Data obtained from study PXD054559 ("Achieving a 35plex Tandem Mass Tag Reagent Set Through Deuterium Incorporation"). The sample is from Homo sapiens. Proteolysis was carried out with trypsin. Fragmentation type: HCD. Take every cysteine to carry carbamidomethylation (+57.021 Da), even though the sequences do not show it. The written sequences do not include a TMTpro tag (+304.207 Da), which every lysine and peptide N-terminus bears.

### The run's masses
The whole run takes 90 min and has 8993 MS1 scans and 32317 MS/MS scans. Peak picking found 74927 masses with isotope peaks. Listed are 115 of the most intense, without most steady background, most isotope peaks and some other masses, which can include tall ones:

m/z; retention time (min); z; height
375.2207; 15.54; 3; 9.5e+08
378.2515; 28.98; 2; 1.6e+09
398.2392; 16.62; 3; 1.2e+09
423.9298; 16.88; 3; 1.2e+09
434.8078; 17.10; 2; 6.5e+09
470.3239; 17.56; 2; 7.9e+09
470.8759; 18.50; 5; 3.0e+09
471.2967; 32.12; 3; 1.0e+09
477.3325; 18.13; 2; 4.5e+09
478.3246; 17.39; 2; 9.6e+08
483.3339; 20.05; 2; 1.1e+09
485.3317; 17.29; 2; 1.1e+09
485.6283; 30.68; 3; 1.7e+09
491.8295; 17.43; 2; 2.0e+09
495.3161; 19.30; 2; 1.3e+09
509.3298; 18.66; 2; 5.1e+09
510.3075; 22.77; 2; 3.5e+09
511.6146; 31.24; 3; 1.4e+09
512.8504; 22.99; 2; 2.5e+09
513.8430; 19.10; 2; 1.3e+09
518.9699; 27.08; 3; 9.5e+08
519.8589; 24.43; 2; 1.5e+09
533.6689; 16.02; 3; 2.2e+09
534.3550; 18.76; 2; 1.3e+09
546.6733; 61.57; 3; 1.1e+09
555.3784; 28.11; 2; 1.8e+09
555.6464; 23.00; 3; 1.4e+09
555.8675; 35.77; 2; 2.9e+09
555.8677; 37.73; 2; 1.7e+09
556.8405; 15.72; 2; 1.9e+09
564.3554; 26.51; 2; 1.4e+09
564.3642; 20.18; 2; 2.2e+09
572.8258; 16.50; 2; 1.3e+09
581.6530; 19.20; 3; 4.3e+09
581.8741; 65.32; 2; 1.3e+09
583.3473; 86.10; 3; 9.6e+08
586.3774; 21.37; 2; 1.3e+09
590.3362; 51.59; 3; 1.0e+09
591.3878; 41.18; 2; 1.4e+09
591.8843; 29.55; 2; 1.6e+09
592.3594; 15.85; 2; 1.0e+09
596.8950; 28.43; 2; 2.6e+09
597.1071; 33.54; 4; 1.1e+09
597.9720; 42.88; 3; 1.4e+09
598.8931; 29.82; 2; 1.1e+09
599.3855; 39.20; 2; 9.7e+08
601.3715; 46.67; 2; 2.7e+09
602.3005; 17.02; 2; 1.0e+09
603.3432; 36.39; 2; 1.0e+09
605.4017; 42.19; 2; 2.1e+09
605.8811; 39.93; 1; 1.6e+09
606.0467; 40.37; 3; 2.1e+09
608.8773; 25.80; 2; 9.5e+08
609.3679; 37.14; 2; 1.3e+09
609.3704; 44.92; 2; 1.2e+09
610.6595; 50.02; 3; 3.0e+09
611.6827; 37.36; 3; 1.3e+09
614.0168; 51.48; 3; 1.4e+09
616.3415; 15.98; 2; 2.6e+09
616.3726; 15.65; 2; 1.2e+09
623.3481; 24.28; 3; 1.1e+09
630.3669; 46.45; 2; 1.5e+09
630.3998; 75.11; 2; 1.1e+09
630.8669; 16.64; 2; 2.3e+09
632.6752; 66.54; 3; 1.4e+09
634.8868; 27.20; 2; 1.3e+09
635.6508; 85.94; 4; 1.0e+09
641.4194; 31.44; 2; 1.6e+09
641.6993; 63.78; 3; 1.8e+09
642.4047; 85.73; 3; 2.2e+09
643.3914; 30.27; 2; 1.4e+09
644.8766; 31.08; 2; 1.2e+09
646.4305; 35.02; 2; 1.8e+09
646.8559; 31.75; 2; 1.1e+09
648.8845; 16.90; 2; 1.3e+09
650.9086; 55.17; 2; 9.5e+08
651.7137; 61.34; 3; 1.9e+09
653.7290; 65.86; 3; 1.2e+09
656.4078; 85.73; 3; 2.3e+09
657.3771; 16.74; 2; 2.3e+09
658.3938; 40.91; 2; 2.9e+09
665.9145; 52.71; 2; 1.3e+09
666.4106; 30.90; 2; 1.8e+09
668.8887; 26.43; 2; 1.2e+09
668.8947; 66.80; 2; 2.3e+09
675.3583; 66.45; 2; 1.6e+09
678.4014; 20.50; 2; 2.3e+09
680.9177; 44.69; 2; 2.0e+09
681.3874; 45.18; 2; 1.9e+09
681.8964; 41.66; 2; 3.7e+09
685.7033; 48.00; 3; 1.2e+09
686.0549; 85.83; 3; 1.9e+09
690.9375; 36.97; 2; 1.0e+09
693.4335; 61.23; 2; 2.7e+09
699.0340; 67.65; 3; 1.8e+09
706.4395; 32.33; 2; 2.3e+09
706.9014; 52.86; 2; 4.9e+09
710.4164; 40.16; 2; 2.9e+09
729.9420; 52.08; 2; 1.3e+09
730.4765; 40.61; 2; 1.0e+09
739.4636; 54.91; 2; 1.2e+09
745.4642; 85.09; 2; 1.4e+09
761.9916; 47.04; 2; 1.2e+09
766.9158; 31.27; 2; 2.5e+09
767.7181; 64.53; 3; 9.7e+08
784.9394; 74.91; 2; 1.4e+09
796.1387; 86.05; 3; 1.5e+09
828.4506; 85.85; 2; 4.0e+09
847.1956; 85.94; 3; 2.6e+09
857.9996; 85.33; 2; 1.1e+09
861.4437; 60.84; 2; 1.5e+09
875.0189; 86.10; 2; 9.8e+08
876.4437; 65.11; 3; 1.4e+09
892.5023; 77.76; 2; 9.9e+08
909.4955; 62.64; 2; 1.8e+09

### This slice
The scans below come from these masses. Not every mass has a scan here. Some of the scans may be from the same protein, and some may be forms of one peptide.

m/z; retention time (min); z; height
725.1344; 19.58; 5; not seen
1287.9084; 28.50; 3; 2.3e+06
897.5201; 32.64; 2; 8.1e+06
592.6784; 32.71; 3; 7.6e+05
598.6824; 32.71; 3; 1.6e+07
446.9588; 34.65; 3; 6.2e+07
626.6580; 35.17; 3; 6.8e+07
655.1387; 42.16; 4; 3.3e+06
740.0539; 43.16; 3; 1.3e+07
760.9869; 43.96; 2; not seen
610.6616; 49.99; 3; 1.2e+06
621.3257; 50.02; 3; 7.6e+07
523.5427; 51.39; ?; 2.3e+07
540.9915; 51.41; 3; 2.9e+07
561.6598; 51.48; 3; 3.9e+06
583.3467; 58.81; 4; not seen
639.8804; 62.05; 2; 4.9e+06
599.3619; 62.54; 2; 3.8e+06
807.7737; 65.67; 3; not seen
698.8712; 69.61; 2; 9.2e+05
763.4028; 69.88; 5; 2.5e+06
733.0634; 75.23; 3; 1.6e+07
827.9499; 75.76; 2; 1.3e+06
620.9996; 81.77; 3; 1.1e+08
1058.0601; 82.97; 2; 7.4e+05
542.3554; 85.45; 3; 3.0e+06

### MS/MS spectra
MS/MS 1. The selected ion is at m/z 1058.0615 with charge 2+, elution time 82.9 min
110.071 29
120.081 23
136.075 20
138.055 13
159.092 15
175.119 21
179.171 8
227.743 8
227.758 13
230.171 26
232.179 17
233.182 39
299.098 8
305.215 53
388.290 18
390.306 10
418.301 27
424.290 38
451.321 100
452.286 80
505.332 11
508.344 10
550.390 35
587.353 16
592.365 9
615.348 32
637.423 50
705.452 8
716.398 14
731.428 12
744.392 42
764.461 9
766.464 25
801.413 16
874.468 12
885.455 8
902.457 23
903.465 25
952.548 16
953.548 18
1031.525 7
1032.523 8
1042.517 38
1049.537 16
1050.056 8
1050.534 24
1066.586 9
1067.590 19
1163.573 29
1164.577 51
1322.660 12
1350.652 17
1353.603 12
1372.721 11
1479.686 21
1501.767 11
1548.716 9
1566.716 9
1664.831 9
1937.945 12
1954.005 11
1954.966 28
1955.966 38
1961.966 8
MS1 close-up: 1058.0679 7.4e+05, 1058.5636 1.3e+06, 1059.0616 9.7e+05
Fragment matches:
451.321  y1
550.390  y2
637.423  y3
766.464  y4
952.548  y5
1066.586  y6
452.286  b1
615.348  b2
744.392  b3
801.413  b4
902.457  b5
1049.537  b6
1163.573  b7
1031.525  b6-H2O
424.290  a1
587.353  a2
716.398  a3
874.468  a5
120.081  immonium F
136.075  immonium Y
159.092  immonium W
305.215  whole tag
903.465  b5 iso1
953.548  y5 iso1
1032.523  b6-H2O iso1
Best candidate: FYEGTFNWESVK
Assignment confidence: almost certain

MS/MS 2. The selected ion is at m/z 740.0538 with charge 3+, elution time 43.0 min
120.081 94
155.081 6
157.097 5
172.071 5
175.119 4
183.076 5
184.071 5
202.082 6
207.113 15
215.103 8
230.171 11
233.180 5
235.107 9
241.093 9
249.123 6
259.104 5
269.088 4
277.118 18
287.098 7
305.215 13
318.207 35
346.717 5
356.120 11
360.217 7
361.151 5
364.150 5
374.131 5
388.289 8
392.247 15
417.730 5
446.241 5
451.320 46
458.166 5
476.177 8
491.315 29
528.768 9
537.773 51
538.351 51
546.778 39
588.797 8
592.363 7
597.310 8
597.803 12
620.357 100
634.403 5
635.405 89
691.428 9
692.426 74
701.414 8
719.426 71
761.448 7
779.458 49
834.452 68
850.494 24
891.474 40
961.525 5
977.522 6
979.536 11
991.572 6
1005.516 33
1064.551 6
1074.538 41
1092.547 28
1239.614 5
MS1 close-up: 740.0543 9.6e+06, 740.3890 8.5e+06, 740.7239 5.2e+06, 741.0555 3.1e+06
Fragment matches:
451.320  y1
538.351  y2
635.405  y3
318.207  y3^2
692.426  y4
346.717  y4^2
779.458  y5
850.494  y6
979.536  y7
392.247  b1
491.315  b2
620.357  b3
719.426  b4
834.452  b5
891.474  b6
1005.516  b7
1092.547  b8
1239.614  b9
761.448  y5-H2O
961.525  y7-H2O
701.414  b4-H2O
1074.538  b8-H2O
592.363  a3
691.428  a4
977.522  a7
1064.551  a8
155.081  internal GP
172.071  internal GN
184.071  internal NS-H2O
202.082  internal NS
207.113  internal SF-CO
215.103  internal VD
235.107  internal SF
241.093  internal GNS-H2O
249.123  internal FE-CO
259.104  internal GNS
277.118  internal FE
287.098  internal DGN
364.150  internal SFE
374.131  internal DGNS
120.081  immonium F
305.215  whole tag
Best candidate: SVEVDGNSFEASGPSK
Assignment confidence: almost certain

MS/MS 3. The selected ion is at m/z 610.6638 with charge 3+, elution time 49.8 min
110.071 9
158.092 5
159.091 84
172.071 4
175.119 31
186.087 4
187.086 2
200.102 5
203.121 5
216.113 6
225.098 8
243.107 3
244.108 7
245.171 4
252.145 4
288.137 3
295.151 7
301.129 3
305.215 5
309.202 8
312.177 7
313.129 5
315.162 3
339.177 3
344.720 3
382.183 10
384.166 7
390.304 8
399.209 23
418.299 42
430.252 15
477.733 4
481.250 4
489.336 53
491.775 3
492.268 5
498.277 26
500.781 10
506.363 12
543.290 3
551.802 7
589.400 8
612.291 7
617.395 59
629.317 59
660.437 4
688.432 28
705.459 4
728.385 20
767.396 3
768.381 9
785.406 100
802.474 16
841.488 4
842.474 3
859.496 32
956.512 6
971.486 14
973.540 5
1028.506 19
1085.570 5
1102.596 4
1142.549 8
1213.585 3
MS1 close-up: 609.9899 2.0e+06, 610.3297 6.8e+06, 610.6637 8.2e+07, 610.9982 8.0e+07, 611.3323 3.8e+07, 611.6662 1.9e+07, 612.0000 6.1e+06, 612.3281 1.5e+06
Fragment matches:
175.119  y1
312.177  y2
399.209  y3
498.277  y4
629.317  y5
315.162  y5^2
728.385  y6
785.406  y7
971.486  y8
1028.506  y9
1142.549  y10
1213.585  y11
418.299  b1
489.336  b2
617.395  b3
688.432  b4
802.474  b5
859.496  b6
1102.596  b8
158.092  y1-NH3
295.151  y2-NH3
382.183  y3-NH3
481.250  y4-NH3
612.291  y5-NH3
767.396  y7-H2O
768.381  y7-NH3
477.733  y8-NH3^2
841.488  b6-H2O
842.474  b6-NH3
1085.570  b8-NH3
390.304  a1
589.400  a3
660.437  a4
172.071  internal NG
186.087  internal AN
200.102  internal AQ
216.113  internal GW-CO
225.098  internal SH
243.107  internal ANG
244.108  internal GW
288.137  internal GVM
301.129  internal GWG
110.071  immonium H
159.091  immonium W
305.215  whole tag
Best candidate: LAQANGWGVMVSHR
Assignment confidence: almost certain

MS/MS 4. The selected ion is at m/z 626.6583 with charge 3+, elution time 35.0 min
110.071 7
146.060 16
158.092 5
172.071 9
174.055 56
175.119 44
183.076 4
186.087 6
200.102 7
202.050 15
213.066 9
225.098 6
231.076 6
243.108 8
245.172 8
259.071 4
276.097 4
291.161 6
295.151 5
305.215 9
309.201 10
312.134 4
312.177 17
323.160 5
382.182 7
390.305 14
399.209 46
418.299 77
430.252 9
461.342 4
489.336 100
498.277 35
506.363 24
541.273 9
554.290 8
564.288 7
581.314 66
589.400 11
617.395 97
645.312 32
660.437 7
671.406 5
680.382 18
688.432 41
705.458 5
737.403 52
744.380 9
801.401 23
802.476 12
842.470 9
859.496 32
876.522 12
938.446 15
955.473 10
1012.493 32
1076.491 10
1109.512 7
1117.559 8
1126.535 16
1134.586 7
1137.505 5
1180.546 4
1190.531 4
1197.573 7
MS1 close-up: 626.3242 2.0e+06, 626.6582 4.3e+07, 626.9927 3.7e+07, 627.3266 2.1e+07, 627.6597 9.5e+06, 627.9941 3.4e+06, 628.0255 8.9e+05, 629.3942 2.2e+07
Against scan 3, this peptide measures about 47.98 Da heavier. Recurring here: that scan's b3, b4, b5, b6, y1, y2, y3 and y4. Shifted by that mass: scan 3's y9 to 1076.491, y10 to 1190.531.
Fragment matches:
175.119  y1
312.177  y2
399.209  y3
498.277  y4
645.312  y5
323.160  y5^2
744.380  y6
801.401  y7
1076.491  y9
1190.531  y10
418.299  b1
489.336  b2
617.395  b3
688.432  b4
802.476  b5
859.496  b6
1134.586  b8
158.092  y1-NH3
295.151  y2-NH3
382.182  y3-NH3
581.314  y5-CH4SO
291.161  y5-CH4SO^2
680.382  y6-CH4SO
737.403  y7-CH4SO
955.473  y8-CH4SO
1012.493  y9-CH4SO
1126.535  y10-CH4SO
1197.573  y11-CH4SO
671.406  b4-NH3
842.470  b6-NH3
1117.559  b8-NH3
390.305  a1
461.342  a2
589.400  a3
660.437  a4
172.071  internal NG
186.087  internal AN
200.102  internal AQ
225.098  internal SH
243.108  internal ANG
276.097  internal GW[+31.9898]
110.071  immonium H
305.215  whole tag
Best candidate: LAQANGW[+31.9898]GVM[+15.9949]VSHR
Assignment confidence: highly likely

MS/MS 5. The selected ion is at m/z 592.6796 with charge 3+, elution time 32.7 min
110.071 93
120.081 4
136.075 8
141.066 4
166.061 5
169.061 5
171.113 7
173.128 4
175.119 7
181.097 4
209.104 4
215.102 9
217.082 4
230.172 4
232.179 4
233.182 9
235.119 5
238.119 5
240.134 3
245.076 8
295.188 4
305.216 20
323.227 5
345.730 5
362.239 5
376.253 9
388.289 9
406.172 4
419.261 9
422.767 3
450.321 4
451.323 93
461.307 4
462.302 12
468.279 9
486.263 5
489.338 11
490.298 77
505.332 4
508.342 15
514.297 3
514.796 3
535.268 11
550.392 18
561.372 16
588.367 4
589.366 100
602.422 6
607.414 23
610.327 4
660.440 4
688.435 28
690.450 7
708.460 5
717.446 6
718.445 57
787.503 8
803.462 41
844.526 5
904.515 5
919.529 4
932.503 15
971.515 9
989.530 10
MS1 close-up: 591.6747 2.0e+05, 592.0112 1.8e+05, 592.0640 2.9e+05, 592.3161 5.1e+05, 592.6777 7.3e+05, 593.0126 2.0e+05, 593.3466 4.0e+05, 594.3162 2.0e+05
Fragment matches:
451.323  y1
550.392  y2
607.414  y3
690.450  y4
345.730  y4^2
787.503  y5
844.526  y6
422.767  y6^2
362.239  b1
419.261  b2
490.298  b3
589.366  b4
688.435  b5
803.462  b6
932.503  b7
989.530  b8
971.515  b8-H2O
462.302  a3
561.372  a4
660.440  a5
904.515  a7
141.066  internal T[-18.0106]G
171.113  internal AV
181.097  internal PT[-18.0106]
215.102  internal VD
217.082  internal DE-CO
238.119  internal GPT[-18.0106]
240.134  internal T[-18.0106]GV
245.076  internal DE
305.216  whole tag
Best candidate: GGAVVDEGPT[-18.0106]GVK
Assignment confidence: more likely than not

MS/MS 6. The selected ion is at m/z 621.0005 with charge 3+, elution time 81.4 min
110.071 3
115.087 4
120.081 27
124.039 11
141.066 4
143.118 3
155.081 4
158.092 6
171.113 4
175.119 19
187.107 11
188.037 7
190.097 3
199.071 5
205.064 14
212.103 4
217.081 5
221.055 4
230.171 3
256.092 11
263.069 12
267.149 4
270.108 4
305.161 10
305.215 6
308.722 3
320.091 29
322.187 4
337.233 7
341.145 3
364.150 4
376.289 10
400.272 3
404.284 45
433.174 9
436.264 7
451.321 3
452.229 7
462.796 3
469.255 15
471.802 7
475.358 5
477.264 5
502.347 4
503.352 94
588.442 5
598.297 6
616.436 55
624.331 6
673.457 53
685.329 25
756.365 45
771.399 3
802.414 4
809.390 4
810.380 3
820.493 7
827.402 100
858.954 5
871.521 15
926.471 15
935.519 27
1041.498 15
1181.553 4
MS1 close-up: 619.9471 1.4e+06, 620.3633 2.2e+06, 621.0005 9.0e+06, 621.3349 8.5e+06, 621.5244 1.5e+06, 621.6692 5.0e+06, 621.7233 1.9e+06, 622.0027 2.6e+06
Fragment matches:
175.119  y1
322.187  y2
469.255  y3
598.297  y4
685.329  y5
756.365  y6
827.402  y7
926.471  y8
1041.498  y9
404.284  b1
503.352  b2
616.436  b3
673.457  b4
820.493  b5
935.519  b6
158.092  y1-NH3
305.161  y2-NH3
452.229  y3-NH3
809.390  y7-H2O
810.380  y7-NH3
1181.553  y11-CH4SO
871.521  b6-CH4SO
376.289  a1
475.358  a2
588.442  a3
143.118  internal IG-CO
171.113  internal IG
199.071  internal SE-H2O
205.064  internal GM[+15.9949]
217.081  internal SE
263.069  internal M[+15.9949]D
320.091  internal GM[+15.9949]D
364.150  internal SEF
433.174  internal IGM[+15.9949]D
120.081  immonium F
305.215  whole tag
Best candidate: VVIGM[+15.9949]DVAASEFFR
Assignment confidence: almost certain

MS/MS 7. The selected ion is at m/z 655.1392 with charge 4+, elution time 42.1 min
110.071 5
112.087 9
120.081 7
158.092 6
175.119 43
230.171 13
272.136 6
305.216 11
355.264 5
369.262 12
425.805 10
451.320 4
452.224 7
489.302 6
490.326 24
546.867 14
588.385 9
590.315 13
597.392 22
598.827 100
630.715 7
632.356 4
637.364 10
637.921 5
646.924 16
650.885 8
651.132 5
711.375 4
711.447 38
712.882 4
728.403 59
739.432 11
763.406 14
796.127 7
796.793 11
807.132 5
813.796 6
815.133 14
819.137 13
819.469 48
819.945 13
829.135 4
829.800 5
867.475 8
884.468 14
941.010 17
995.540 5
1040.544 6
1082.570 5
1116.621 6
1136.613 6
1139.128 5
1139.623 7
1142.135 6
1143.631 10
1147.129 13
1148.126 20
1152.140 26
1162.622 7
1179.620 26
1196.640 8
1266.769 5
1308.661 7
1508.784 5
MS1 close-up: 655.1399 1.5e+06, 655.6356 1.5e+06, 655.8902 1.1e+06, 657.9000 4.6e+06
Fragment matches:
175.119  y1
728.403  y7
1196.640  y11
598.827  y11^2
712.882  y13^2
763.406  y14^2
819.945  y15^2
884.468  y16^2
941.010  y17^2
369.262  b1^2
425.805  b2^2
490.326  b3^2
546.867  b4^2
597.392  b5^2
646.924  b6^2
711.447  b7^2
630.715  b11^3
739.432  b15^3
815.133  b17^3
158.092  y1-NH3
272.136  y2-NH3
711.375  y7-NH3
867.475  y8-NH3
995.540  y9-NH3
1082.570  y10-NH3
1179.620  y11-NH3
590.315  y11-NH3^2
1308.661  y12-NH3
1508.784  y14-NH3
588.385  b5-H2O^2
637.921  b6-H2O^2
650.885  parent-NH3^4
112.087  immonium R-NH3
305.216  whole tag
651.132  parent-NH3^4 iso1
Best candidate: KIEITVEPSQRPGTAINR
Assignment confidence: almost certain

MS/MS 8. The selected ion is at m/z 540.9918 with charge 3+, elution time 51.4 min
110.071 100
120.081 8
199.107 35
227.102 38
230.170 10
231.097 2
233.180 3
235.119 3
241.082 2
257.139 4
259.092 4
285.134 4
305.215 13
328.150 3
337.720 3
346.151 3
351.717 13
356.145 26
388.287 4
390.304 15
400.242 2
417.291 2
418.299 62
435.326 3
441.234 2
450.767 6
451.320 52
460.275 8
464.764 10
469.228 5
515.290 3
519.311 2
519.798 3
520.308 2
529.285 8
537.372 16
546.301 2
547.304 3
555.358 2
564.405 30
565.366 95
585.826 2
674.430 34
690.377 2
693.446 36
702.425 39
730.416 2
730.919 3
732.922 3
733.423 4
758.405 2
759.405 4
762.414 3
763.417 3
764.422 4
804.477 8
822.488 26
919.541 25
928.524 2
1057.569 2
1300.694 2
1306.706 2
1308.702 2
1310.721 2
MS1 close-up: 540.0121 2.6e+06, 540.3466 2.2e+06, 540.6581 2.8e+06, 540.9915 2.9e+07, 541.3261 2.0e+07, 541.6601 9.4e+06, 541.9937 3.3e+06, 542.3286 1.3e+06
Fragment matches:
451.320  y1
564.405  y2
693.446  y3
822.488  y4
919.541  y5
460.275  y5^2
418.299  b1
565.366  b2
702.425  b3
351.717  b3^2
400.242  b4^2
928.524  b5
464.764  b5^2
1057.569  b6
529.285  b6^2
585.826  b7^2
804.477  y4-H2O
519.798  y6-H2O^2
390.304  a1
537.372  a2
674.430  a3
199.107  internal PE-CO
227.102  internal PE
231.097  internal EE-CO
235.119  internal HP
241.082  internal EE-H2O
257.139  internal FH-CO
259.092  internal EE
285.134  internal FH
356.145  internal PEE
469.228  internal PEEL
110.071  immonium H
120.081  immonium F
305.215  whole tag
Best candidate: LFHPEELK
Assignment confidence: almost certain

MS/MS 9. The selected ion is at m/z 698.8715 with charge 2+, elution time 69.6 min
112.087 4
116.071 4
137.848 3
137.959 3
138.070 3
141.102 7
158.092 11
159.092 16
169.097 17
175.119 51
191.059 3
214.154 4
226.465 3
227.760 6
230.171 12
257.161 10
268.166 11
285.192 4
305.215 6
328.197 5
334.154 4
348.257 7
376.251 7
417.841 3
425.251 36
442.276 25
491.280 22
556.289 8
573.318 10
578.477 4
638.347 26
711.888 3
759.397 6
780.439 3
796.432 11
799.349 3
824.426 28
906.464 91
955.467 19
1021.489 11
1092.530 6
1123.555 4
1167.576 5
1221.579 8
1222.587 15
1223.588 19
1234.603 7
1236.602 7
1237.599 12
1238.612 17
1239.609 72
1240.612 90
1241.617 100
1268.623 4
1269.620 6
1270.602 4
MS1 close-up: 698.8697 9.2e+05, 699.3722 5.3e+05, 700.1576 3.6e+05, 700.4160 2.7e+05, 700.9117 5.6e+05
Fragment matches:
175.119  y1
442.276  y4
573.318  y5
759.397  y6
906.464  y7
1021.489  y8
376.251  b1
491.280  b2
638.347  b3
824.426  b4
955.467  b5
1123.555  b7
158.092  y1-NH3
257.161  y2-NH3
328.197  y3-NH3
425.251  y4-NH3
556.289  y5-NH3
348.257  a1
796.432  a4
141.102  internal PA-CO
169.097  internal PA
268.166  internal PAV
334.154  internal FW
112.087  immonium R-NH3
159.092  immonium W
305.215  whole tag
Best candidate: ADFWMPAVR
Assignment confidence: almost certain

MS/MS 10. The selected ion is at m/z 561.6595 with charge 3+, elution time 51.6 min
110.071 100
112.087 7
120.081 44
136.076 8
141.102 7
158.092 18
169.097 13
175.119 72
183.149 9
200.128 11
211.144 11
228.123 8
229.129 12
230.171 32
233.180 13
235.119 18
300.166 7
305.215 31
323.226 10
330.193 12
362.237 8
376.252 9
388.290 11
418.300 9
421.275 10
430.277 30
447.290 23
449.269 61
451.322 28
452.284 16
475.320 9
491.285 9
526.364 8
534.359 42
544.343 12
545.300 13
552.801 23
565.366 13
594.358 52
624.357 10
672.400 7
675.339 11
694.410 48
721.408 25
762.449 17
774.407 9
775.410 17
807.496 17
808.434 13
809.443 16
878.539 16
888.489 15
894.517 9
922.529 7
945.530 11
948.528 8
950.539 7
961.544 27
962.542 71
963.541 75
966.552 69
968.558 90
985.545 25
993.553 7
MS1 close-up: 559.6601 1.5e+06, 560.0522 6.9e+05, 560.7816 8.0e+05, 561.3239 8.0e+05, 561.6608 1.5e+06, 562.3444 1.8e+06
Fragment matches:
175.119  y1
624.357  y5
721.408  y6
808.434  y7
376.252  b1
447.290  b2
594.358  b3
762.449  b5
158.092  y1-NH3
110.071  immonium H
112.087  immonium R-NH3
120.081  immonium F
305.215  whole tag
Best candidate: AAFPALSPAQLHR
Assignment confidence: almost certain

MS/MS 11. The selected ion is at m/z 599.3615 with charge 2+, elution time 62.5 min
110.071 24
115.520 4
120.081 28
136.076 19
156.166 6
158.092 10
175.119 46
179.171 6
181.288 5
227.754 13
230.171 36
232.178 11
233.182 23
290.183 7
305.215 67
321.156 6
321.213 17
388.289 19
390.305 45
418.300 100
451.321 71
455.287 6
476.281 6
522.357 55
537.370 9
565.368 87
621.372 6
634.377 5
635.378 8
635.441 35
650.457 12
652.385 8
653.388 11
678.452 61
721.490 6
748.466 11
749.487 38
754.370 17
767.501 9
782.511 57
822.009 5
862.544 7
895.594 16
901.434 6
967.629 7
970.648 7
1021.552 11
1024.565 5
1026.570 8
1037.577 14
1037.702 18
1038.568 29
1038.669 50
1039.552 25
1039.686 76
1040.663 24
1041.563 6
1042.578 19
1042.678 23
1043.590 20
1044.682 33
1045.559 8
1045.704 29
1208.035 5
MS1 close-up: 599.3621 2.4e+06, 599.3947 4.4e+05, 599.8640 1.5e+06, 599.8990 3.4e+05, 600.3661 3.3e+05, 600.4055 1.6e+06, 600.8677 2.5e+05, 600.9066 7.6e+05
Fragment matches: nothing assigned
Best candidate: not identified

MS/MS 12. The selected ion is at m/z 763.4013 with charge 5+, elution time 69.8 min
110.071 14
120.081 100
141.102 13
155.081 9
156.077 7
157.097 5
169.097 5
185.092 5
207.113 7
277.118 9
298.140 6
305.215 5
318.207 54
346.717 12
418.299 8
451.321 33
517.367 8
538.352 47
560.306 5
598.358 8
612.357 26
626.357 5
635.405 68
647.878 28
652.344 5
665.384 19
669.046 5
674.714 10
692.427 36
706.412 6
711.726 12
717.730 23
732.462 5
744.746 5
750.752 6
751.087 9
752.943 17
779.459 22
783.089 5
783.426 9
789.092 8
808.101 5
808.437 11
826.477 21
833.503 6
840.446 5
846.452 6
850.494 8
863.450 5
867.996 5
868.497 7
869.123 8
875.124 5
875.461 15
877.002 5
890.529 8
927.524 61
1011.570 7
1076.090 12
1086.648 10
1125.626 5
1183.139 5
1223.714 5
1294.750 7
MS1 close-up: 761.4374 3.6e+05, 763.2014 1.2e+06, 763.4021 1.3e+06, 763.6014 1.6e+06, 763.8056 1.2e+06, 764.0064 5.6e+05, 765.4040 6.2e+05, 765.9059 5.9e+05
Compared with scan 2, this peptide measures about 1594.83 Da heavier. Recurring here: scan 2's y1, y2, y3, y3^2, y4, y4^2, y5 and y6.
Fragment matches:
451.321  y1
538.352  y2
635.405  y3
318.207  y3^2
692.427  y4
346.717  y4^2
779.459  y5
850.494  y6
418.299  b1
517.367  b2
732.462  b4
833.503  b5
890.529  b6
1086.648  b8
1223.714  b9
612.357  b9^2
1294.750  b10
647.878  b10^2
752.943  b12^2
826.477  b13^2
877.002  b14^2
867.996  b14-H2O^2
868.497  b14-NH3^2
141.102  internal AP-CO
155.081  internal GP
157.097  internal PS-CO
169.097  internal AP
185.092  internal PS
277.118  internal FE
110.071  immonium H
120.081  immonium F
305.215  whole tag
Best candidate: LVSQTGPVHAPIFTM[+15.9949]SVEVDGNSFEASGPSK
Assignment confidence: almost certain

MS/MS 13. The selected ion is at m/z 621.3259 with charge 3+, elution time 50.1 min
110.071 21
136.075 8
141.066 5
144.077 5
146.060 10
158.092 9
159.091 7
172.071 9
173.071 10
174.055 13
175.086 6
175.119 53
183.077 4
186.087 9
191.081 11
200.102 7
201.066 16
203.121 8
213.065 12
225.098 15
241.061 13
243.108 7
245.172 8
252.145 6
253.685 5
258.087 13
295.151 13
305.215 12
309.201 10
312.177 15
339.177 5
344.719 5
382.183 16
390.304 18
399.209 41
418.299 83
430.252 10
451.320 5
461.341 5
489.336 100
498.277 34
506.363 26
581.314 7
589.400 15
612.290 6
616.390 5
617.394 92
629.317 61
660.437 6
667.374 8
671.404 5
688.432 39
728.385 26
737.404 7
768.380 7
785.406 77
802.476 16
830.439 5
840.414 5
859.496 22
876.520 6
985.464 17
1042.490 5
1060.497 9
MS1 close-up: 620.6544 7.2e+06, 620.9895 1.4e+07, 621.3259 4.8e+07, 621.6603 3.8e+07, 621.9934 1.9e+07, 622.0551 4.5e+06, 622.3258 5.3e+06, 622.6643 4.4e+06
Compared with scan 4, this peptide measures about 16.00 Da lighter. Shared peaks include that scan's b3, b4, b5, b6, y1, y2, y3 and y4. Shifted by that mass: that scan's y5 to 629.317, y6 to 728.385, y7 to 785.406, y9 to 1060.497.
Fragment matches:
175.119  y1
312.177  y2
399.209  y3
498.277  y4
629.317  y5
728.385  y6
785.406  y7
1060.497  y9
418.299  b1
489.336  b2
617.394  b3
688.432  b4
802.476  b5
859.496  b6
158.092  y1-NH3
295.151  y2-NH3
382.183  y3-NH3
612.290  y5-NH3
768.380  y7-NH3
985.464  y8-H2O
1042.490  y9-H2O
671.404  b4-NH3
390.304  a1
461.341  a2
589.400  a3
660.437  a4
144.077  internal NG-CO
172.071  internal NG
186.087  internal AN
200.102  internal AQ
225.098  internal SH
243.108  internal ANG
110.071  immonium H
159.091  immonium W
305.215  whole tag
Best candidate: LAQANGW[+31.9898]GVMVSHR
Assignment confidence: highly likely

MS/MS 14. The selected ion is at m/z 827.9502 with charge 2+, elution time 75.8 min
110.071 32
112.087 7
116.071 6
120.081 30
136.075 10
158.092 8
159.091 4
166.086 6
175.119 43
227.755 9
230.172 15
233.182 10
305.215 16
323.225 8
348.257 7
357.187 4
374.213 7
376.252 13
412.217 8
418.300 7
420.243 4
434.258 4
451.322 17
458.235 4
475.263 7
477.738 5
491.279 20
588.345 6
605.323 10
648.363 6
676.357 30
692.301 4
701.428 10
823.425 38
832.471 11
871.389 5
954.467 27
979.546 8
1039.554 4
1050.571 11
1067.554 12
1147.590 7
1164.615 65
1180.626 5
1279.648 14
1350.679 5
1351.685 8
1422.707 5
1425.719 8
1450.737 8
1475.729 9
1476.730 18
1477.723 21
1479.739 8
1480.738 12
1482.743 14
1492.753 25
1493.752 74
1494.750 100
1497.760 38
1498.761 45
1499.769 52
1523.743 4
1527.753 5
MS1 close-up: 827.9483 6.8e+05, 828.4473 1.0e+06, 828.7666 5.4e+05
Fragment matches:
175.119  y1
374.213  y3
475.263  y4
588.345  y5
701.428  y6
832.471  y7
979.546  y8
1050.571  y9
1164.615  y10
1279.648  y11
376.252  b1
491.279  b2
605.323  b3
676.357  b4
823.425  b5
954.467  b6
1067.554  b7
1180.626  b8
158.092  y1-NH3
357.187  y3-NH3
458.235  y4-NH3
1147.590  y10-NH3
348.257  a1
648.363  a4
1039.554  a7
112.087  immonium R-NH3
120.081  immonium F
305.215  whole tag
Best candidate: ADNAFMLLTQAR
Assignment confidence: almost certain

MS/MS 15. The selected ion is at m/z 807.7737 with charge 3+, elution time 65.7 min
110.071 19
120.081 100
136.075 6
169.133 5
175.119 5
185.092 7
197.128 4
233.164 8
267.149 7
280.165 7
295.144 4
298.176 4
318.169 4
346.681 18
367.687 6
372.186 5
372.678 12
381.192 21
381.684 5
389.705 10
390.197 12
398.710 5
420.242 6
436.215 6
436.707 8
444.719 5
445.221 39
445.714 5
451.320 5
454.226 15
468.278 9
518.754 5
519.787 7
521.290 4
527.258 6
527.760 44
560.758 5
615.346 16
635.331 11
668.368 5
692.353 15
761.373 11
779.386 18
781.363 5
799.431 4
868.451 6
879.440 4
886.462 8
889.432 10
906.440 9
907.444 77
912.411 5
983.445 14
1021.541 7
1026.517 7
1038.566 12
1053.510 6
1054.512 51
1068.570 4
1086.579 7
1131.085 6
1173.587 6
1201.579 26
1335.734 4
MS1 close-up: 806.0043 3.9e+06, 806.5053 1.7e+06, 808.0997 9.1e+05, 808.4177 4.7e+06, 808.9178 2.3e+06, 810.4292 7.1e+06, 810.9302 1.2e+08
Fragment matches:
175.119  y1
1038.566  y9
519.787  y9^2
1335.734  y12
668.368  y12^2
468.278  b1
615.346  b2
799.431  b4
886.462  b5
1086.579  b7
1021.541  y9-NH3
868.451  b5-H2O
1068.570  b7-H2O
280.165  internal LSP-H2O
298.176  internal LSP
120.081  immonium F
136.075  immonium Y
Best candidate: YFPSSLSPVTPSESLPRPR
Assignment confidence: highly likely

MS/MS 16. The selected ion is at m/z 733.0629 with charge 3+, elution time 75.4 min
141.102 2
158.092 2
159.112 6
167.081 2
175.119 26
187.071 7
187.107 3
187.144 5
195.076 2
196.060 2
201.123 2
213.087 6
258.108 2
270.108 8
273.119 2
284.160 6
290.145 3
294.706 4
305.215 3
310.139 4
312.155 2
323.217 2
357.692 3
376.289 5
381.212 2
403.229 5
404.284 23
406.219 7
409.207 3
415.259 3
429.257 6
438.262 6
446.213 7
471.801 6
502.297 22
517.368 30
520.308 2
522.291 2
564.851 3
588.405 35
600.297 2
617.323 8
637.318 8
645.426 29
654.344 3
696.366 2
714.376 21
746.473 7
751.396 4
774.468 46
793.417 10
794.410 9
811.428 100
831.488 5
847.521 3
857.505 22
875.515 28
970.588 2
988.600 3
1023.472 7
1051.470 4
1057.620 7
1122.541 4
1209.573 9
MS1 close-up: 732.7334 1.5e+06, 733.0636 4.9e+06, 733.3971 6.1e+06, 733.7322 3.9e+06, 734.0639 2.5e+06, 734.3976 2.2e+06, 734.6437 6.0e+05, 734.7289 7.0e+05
Fragment matches:
175.119  y1
290.145  y2
403.229  y3
502.297  y4
617.323  y5
714.376  y6
357.692  y6^2
811.428  y7
406.219  y7^2
1023.472  y9
1122.541  y10
1209.573  y11
404.284  b1
517.368  b2
588.405  b3
645.426  b4
774.468  b5
875.515  b6
988.600  b7
158.092  y1-NH3
273.119  y2-NH3
600.297  y5-NH3
696.366  y6-H2O
793.417  y7-H2O
794.410  y7-NH3
857.505  b6-H2O
970.588  b7-H2O
1057.620  b8-H2O
376.289  a1
746.473  a5
847.521  a6
159.112  internal SV-CO
187.071  internal GE
187.107  internal SV
201.123  internal LS
213.087  internal DP
258.108  internal AGE
310.139  internal DPP
312.155  internal PDV
409.207  internal PPDV
522.291  internal PPDVL
637.318  internal PPDVLD
305.215  whole tag
Best candidate: VLAGETLSVN[-17.0265]DPPDVLDR
Assignment confidence: more likely than not

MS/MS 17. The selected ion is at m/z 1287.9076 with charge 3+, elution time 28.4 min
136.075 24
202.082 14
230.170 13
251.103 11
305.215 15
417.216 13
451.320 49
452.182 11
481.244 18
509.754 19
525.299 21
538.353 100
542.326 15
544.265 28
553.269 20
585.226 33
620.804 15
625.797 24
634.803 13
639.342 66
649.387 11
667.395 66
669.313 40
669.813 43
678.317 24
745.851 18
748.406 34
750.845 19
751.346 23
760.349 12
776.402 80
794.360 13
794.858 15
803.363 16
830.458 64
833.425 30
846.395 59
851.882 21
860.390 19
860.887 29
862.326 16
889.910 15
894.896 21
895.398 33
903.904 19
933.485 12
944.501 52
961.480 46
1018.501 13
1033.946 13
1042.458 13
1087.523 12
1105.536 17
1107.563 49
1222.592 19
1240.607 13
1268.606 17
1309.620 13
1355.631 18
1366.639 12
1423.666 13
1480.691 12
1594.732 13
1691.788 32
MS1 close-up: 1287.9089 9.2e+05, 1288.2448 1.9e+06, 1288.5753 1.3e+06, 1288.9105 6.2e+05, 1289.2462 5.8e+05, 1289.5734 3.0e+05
Fragment matches:
451.320  y1
538.353  y2
667.395  y3
830.458  y4
944.501  y5
1107.563  y6
1222.592  y7
1309.620  y8
1366.639  y9
1423.666  y10
1480.691  y11
1594.732  y13
1691.788  y14
846.395  y14^2
889.910  y15^2
525.299  b2
639.342  b3
776.402  b4
833.425  b5
417.216  b5^2
961.480  b6
481.244  b6^2
1018.501  b7
509.754  b7^2
1105.536  b8
553.269  b8^2
1268.606  b9
634.803  b9^2
1355.631  b10
678.317  b10^2
803.363  b12^2
860.390  b13^2
903.904  b14^2
1042.458  b16^2
649.387  y3-H2O
760.349  y12-H2O^2
1087.523  b8-H2O
544.265  b8-H2O^2
625.797  b9-H2O^2
669.313  b10-H2O^2
750.845  b11-H2O^2
794.360  b12-H2O^2
794.858  b12-NH3^2
851.882  b13-NH3^2
894.896  b14-H2O^2
895.398  b14-NH3^2
1033.946  b16-NH3^2
748.406  a4
933.485  a6
1240.607  a9
202.082  internal SN
251.103  internal SY
136.075  immonium Y
305.215  whole tag
669.813  b10-H2O^2 iso1
751.346  b11-H2O^2 iso1
860.887  b13^2 iso1
Best candidate: GYNHGQGSYSYSNSYNSPGGGGGSDYNYESK
Assignment confidence: almost certain

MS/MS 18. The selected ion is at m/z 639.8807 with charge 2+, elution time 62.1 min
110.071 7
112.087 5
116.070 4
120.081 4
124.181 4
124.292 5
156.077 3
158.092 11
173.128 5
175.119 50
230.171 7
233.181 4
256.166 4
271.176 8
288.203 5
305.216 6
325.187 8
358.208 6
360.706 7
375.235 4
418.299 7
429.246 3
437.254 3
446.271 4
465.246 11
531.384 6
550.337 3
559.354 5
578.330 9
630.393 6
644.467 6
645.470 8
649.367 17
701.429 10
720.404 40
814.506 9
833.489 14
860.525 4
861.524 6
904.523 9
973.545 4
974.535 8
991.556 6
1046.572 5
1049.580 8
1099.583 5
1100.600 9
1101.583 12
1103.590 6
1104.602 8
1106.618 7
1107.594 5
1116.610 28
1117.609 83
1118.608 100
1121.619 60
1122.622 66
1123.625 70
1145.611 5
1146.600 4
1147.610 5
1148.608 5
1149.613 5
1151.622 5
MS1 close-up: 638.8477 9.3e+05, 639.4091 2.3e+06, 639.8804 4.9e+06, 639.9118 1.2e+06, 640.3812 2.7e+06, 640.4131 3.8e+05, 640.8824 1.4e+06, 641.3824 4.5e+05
Fragment matches:
175.119  y1
288.203  y2
375.235  y3
446.271  y4
559.354  y5
630.393  y6
701.429  y7
814.506  y8
465.246  b1
578.330  b2
649.367  b3
720.404  b4
833.489  b5
904.523  b6
991.556  b7
158.092  y1-NH3
271.176  y2-NH3
358.208  y3-NH3
429.246  y4-NH3
973.545  b7-H2O
437.254  a1
550.337  a2
256.166  internal LAA
112.087  immonium R-NH3
305.216  whole tag
Best candidate: CLAALASLR
Assignment confidence: almost certain

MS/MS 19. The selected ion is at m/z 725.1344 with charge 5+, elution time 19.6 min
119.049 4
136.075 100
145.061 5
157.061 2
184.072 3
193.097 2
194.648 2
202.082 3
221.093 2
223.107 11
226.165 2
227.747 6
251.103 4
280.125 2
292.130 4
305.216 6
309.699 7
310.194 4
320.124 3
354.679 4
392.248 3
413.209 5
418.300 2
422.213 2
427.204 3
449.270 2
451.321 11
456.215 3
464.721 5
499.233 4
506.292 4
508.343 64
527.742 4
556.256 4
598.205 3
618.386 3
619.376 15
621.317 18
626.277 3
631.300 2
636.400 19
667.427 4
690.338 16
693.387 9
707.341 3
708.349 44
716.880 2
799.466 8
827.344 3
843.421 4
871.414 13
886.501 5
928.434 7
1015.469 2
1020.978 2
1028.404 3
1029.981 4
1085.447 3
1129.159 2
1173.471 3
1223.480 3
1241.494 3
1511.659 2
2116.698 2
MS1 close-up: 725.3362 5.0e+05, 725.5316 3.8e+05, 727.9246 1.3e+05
Fragment matches:
451.321  y1
226.165  y1^2
508.343  y2
636.400  y3
799.466  y4
886.501  y5
392.248  b1
449.270  b2
506.292  b3
621.317  b4
708.349  b5
871.414  b6
928.434  b7
1015.469  b8
619.376  y3-NH3
310.194  y3-NH3^2
1020.978  y20-NH3^2
690.338  b5-H2O
843.421  a6
145.061  internal GS
184.072  internal GSG-H2O
193.097  internal YG-CO
202.082  internal GSG
221.093  internal YG
223.107  internal SY-CO
251.103  internal SY
292.130  internal YQ
136.075  immonium Y
305.216  whole tag
Best candidate: SGGN[+0.9840]SYGSGGASYNPGSHGGYGGGSGGGSSYQGK
Assignment confidence: highly likely

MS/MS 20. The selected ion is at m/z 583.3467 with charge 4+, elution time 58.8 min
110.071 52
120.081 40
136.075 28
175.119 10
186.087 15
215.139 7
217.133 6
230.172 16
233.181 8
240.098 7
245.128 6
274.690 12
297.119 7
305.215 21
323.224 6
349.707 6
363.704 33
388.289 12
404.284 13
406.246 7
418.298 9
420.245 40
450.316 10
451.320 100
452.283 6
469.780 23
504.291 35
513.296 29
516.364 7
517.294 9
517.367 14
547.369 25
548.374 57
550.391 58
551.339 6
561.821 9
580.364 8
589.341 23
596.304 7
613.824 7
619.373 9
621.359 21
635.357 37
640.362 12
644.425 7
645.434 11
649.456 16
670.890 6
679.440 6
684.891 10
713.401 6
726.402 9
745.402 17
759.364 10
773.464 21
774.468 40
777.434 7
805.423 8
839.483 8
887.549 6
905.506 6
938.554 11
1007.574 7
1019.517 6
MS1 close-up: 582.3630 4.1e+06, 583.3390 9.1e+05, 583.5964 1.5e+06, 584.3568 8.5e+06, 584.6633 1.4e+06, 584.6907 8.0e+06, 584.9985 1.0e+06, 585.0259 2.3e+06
Fragment matches:
451.320  y1
550.391  y2
649.456  y3
452.283  b1
589.341  b2
726.402  b3
363.704  b3^2
839.483  b4
420.245  b4^2
938.554  b5
469.780  b5^2
513.296  b6^2
561.821  b7^2
635.357  b8^2
684.891  b9^2
713.401  b10^2
777.434  b11^2
1007.574  b6-H2O
504.291  b6-H2O^2
186.087  internal GQ
217.133  internal PF-CO
245.128  internal PF
110.071  immonium H
120.081  immonium F
305.215  whole tag
Best candidate: FHHLVSPFVGQQVVK
Assignment confidence: almost certain

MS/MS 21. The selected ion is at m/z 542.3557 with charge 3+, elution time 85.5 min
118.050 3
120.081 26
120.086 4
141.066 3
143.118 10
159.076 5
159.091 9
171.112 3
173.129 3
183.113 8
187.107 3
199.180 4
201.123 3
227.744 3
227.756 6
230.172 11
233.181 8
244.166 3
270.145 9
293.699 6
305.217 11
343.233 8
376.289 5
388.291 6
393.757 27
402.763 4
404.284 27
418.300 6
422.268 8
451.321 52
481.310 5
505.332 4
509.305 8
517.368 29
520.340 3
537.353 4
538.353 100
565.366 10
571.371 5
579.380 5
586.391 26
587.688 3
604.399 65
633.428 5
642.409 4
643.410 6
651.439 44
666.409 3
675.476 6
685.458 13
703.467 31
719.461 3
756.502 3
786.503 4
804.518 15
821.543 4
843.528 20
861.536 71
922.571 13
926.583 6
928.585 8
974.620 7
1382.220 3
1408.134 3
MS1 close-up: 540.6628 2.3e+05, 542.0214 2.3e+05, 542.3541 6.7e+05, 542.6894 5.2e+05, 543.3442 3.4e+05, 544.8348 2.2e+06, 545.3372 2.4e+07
Fragment matches:
451.321  y1
538.353  y2
651.439  y3
821.543  y5
404.284  b1
517.368  b2
604.399  b3
703.467  b4
804.518  b5
861.536  b6
974.620  b7
520.340  y2-H2O
633.428  y3-H2O
402.763  y5-NH3^2
586.391  b3-H2O
685.458  b4-H2O
786.503  b5-H2O
843.528  b6-H2O
376.289  a1
675.476  a4
141.066  internal TG-H2O
143.118  internal GI-CO
159.076  internal TG
171.112  internal GI
173.129  internal LS-CO
183.113  internal LS-H2O
187.107  internal SV
201.123  internal LS
305.217  whole tag
Best candidate: VLSVTGILSK
Assignment confidence: almost certain

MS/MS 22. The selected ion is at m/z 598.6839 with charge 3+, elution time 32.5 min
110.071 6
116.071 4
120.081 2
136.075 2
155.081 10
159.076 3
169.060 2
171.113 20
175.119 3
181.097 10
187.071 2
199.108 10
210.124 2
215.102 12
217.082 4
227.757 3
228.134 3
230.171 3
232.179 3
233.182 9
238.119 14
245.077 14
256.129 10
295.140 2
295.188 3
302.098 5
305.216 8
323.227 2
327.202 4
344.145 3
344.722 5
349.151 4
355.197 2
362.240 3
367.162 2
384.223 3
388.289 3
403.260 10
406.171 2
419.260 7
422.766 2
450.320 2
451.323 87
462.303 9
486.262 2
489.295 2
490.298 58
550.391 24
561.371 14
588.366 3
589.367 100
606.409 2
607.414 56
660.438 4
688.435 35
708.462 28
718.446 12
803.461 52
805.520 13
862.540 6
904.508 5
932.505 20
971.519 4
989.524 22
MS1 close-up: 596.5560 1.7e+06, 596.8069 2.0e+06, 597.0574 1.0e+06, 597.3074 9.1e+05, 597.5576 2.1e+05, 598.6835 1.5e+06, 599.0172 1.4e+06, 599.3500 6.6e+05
Fragment matches:
451.323  y1
550.391  y2
607.414  y3
708.462  y4
805.520  y5
403.260  y5^2
862.540  y6
362.240  b1
419.260  b2
490.298  b3
589.367  b4
688.435  b5
803.461  b6
932.505  b7
989.524  b8
422.766  y6-H2O^2
971.519  b8-H2O
462.303  a3
561.371  a4
660.438  a5
904.508  a7
155.081  internal GP
159.076  internal TG
169.060  internal EG-H2O
171.113  internal AV
181.097  internal PT-H2O
187.071  internal EG
199.108  internal PT
215.102  internal VD
217.082  internal DE-CO
228.134  internal GAV
238.119  internal GPT-H2O
245.077  internal DE
256.129  internal GPT
302.098  internal DEG
327.202  internal GAVV
344.145  internal VDE
355.197  internal PTGV
305.216  whole tag
Best candidate: GGAVVDEGPTGVK
Assignment confidence: highly likely

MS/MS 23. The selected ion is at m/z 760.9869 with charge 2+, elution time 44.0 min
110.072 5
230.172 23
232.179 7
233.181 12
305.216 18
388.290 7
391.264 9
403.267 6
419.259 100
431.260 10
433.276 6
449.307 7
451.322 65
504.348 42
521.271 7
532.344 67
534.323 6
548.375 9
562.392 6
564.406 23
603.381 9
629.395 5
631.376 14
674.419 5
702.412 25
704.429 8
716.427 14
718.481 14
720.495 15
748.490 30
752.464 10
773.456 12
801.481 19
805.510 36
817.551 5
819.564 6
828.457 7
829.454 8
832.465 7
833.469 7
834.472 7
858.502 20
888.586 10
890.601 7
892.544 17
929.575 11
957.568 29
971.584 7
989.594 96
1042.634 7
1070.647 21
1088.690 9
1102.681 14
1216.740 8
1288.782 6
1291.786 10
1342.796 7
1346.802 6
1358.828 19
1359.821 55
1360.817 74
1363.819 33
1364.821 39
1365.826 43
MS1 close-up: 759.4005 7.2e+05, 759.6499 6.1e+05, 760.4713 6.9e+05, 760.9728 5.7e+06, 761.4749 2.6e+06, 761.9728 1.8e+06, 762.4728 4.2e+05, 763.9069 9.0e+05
Fragment matches:
451.322  y1
564.406  y2
720.495  y4
817.551  y5
888.586  y6
433.276  b1
704.429  b4
801.481  b5
858.502  b6
957.568  b7
1070.647  b8
929.575  a7
305.216  whole tag
Best candidate: QLSAPGVLK
Assignment confidence: almost certain

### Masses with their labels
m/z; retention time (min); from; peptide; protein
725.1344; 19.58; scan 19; SGGN[+0.9840]SYGSGGASYNPGSHGGYGGGSGGGSSYQGK; ILF3
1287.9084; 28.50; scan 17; GYNHGQGSYSYSNSYNSPGGGGGSDYNYESK; ILF3
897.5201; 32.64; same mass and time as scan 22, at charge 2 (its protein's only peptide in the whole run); GGAVVDEGPTGVK; SLC16A3 (rests on one peptide)
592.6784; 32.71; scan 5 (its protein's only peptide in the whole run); GGAVVDEGPT[-18.0106]GVK (uncertain); SLC16A3, if the peptide is right (rests on one peptide)
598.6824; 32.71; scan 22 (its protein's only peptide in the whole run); GGAVVDEGPTGVK; SLC16A3 (rests on one peptide)
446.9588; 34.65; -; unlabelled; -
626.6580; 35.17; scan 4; LAQANGW[+31.9898]GVM[+15.9949]VSHR; ENO1
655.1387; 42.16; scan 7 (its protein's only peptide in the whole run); KIEITVEPSQRPGTAINR; TAB3 (rests on one peptide)
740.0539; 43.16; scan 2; SVEVDGNSFEASGPSK; ILF3
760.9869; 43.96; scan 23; QLSAPGVLK; RADIL
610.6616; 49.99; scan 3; LAQANGWGVMVSHR; ENO1
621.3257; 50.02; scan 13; LAQANGW[+31.9898]GVMVSHR; ENO1
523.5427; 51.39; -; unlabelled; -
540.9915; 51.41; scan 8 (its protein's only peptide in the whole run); LFHPEELK; HERC5 (rests on one peptide)
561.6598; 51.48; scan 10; AAFPALSPAQLHR; RADIL
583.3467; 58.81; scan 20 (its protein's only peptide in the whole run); FHHLVSPFVGQQVVK; NEIL2 (rests on one peptide)
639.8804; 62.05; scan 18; CLAALASLR; ILF3
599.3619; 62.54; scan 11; unlabelled; -
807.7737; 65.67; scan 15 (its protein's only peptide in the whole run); YFPSSLSPVTPSESLPRPR; CXXC1 (rests on one peptide)
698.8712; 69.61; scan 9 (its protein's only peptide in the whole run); ADFWMPAVR; IGSF1 (rests on one peptide)
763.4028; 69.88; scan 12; LVSQTGPVHAPIFTM[+15.9949]SVEVDGNSFEASGPSK; ILF3
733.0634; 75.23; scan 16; VLAGETLSVN[-17.0265]DPPDVLDR (uncertain); ILF3, if the peptide is right
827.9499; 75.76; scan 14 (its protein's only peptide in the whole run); ADNAFMLLTQAR; BTBD1 (or a close relative) (rests on one peptide)
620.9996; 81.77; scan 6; VVIGM[+15.9949]DVAASEFFR; ENO1
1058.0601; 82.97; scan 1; FYEGTFNWESVK; ARHGAP18
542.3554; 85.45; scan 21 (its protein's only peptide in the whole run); VLSVTGILSK; ZMYM1 (rests on one peptide)

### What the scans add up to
- Scans 2, 12, 17, 18 and 19: 5 peptides of Interleukin enhancer-binding factor 3 (ILF3, Q12906). These scans cover residues 203-211, 420-450, 776-806 and 816-849 of its 894 residues. Scan 16 may belong here too.
- Scans 3, 4, 6 and 13: 2 peptides of Alpha-enolase (ENO1, P06733). These scans cover residues 240-253 and 359-372 of its 434 residues.
- Scans 10 and 23: 2 peptides of Ras-associating and dilute domain-containing protein (RADIL, Q96JH8). These scans cover residues 58-66 and 721-733 of its 1075 residues.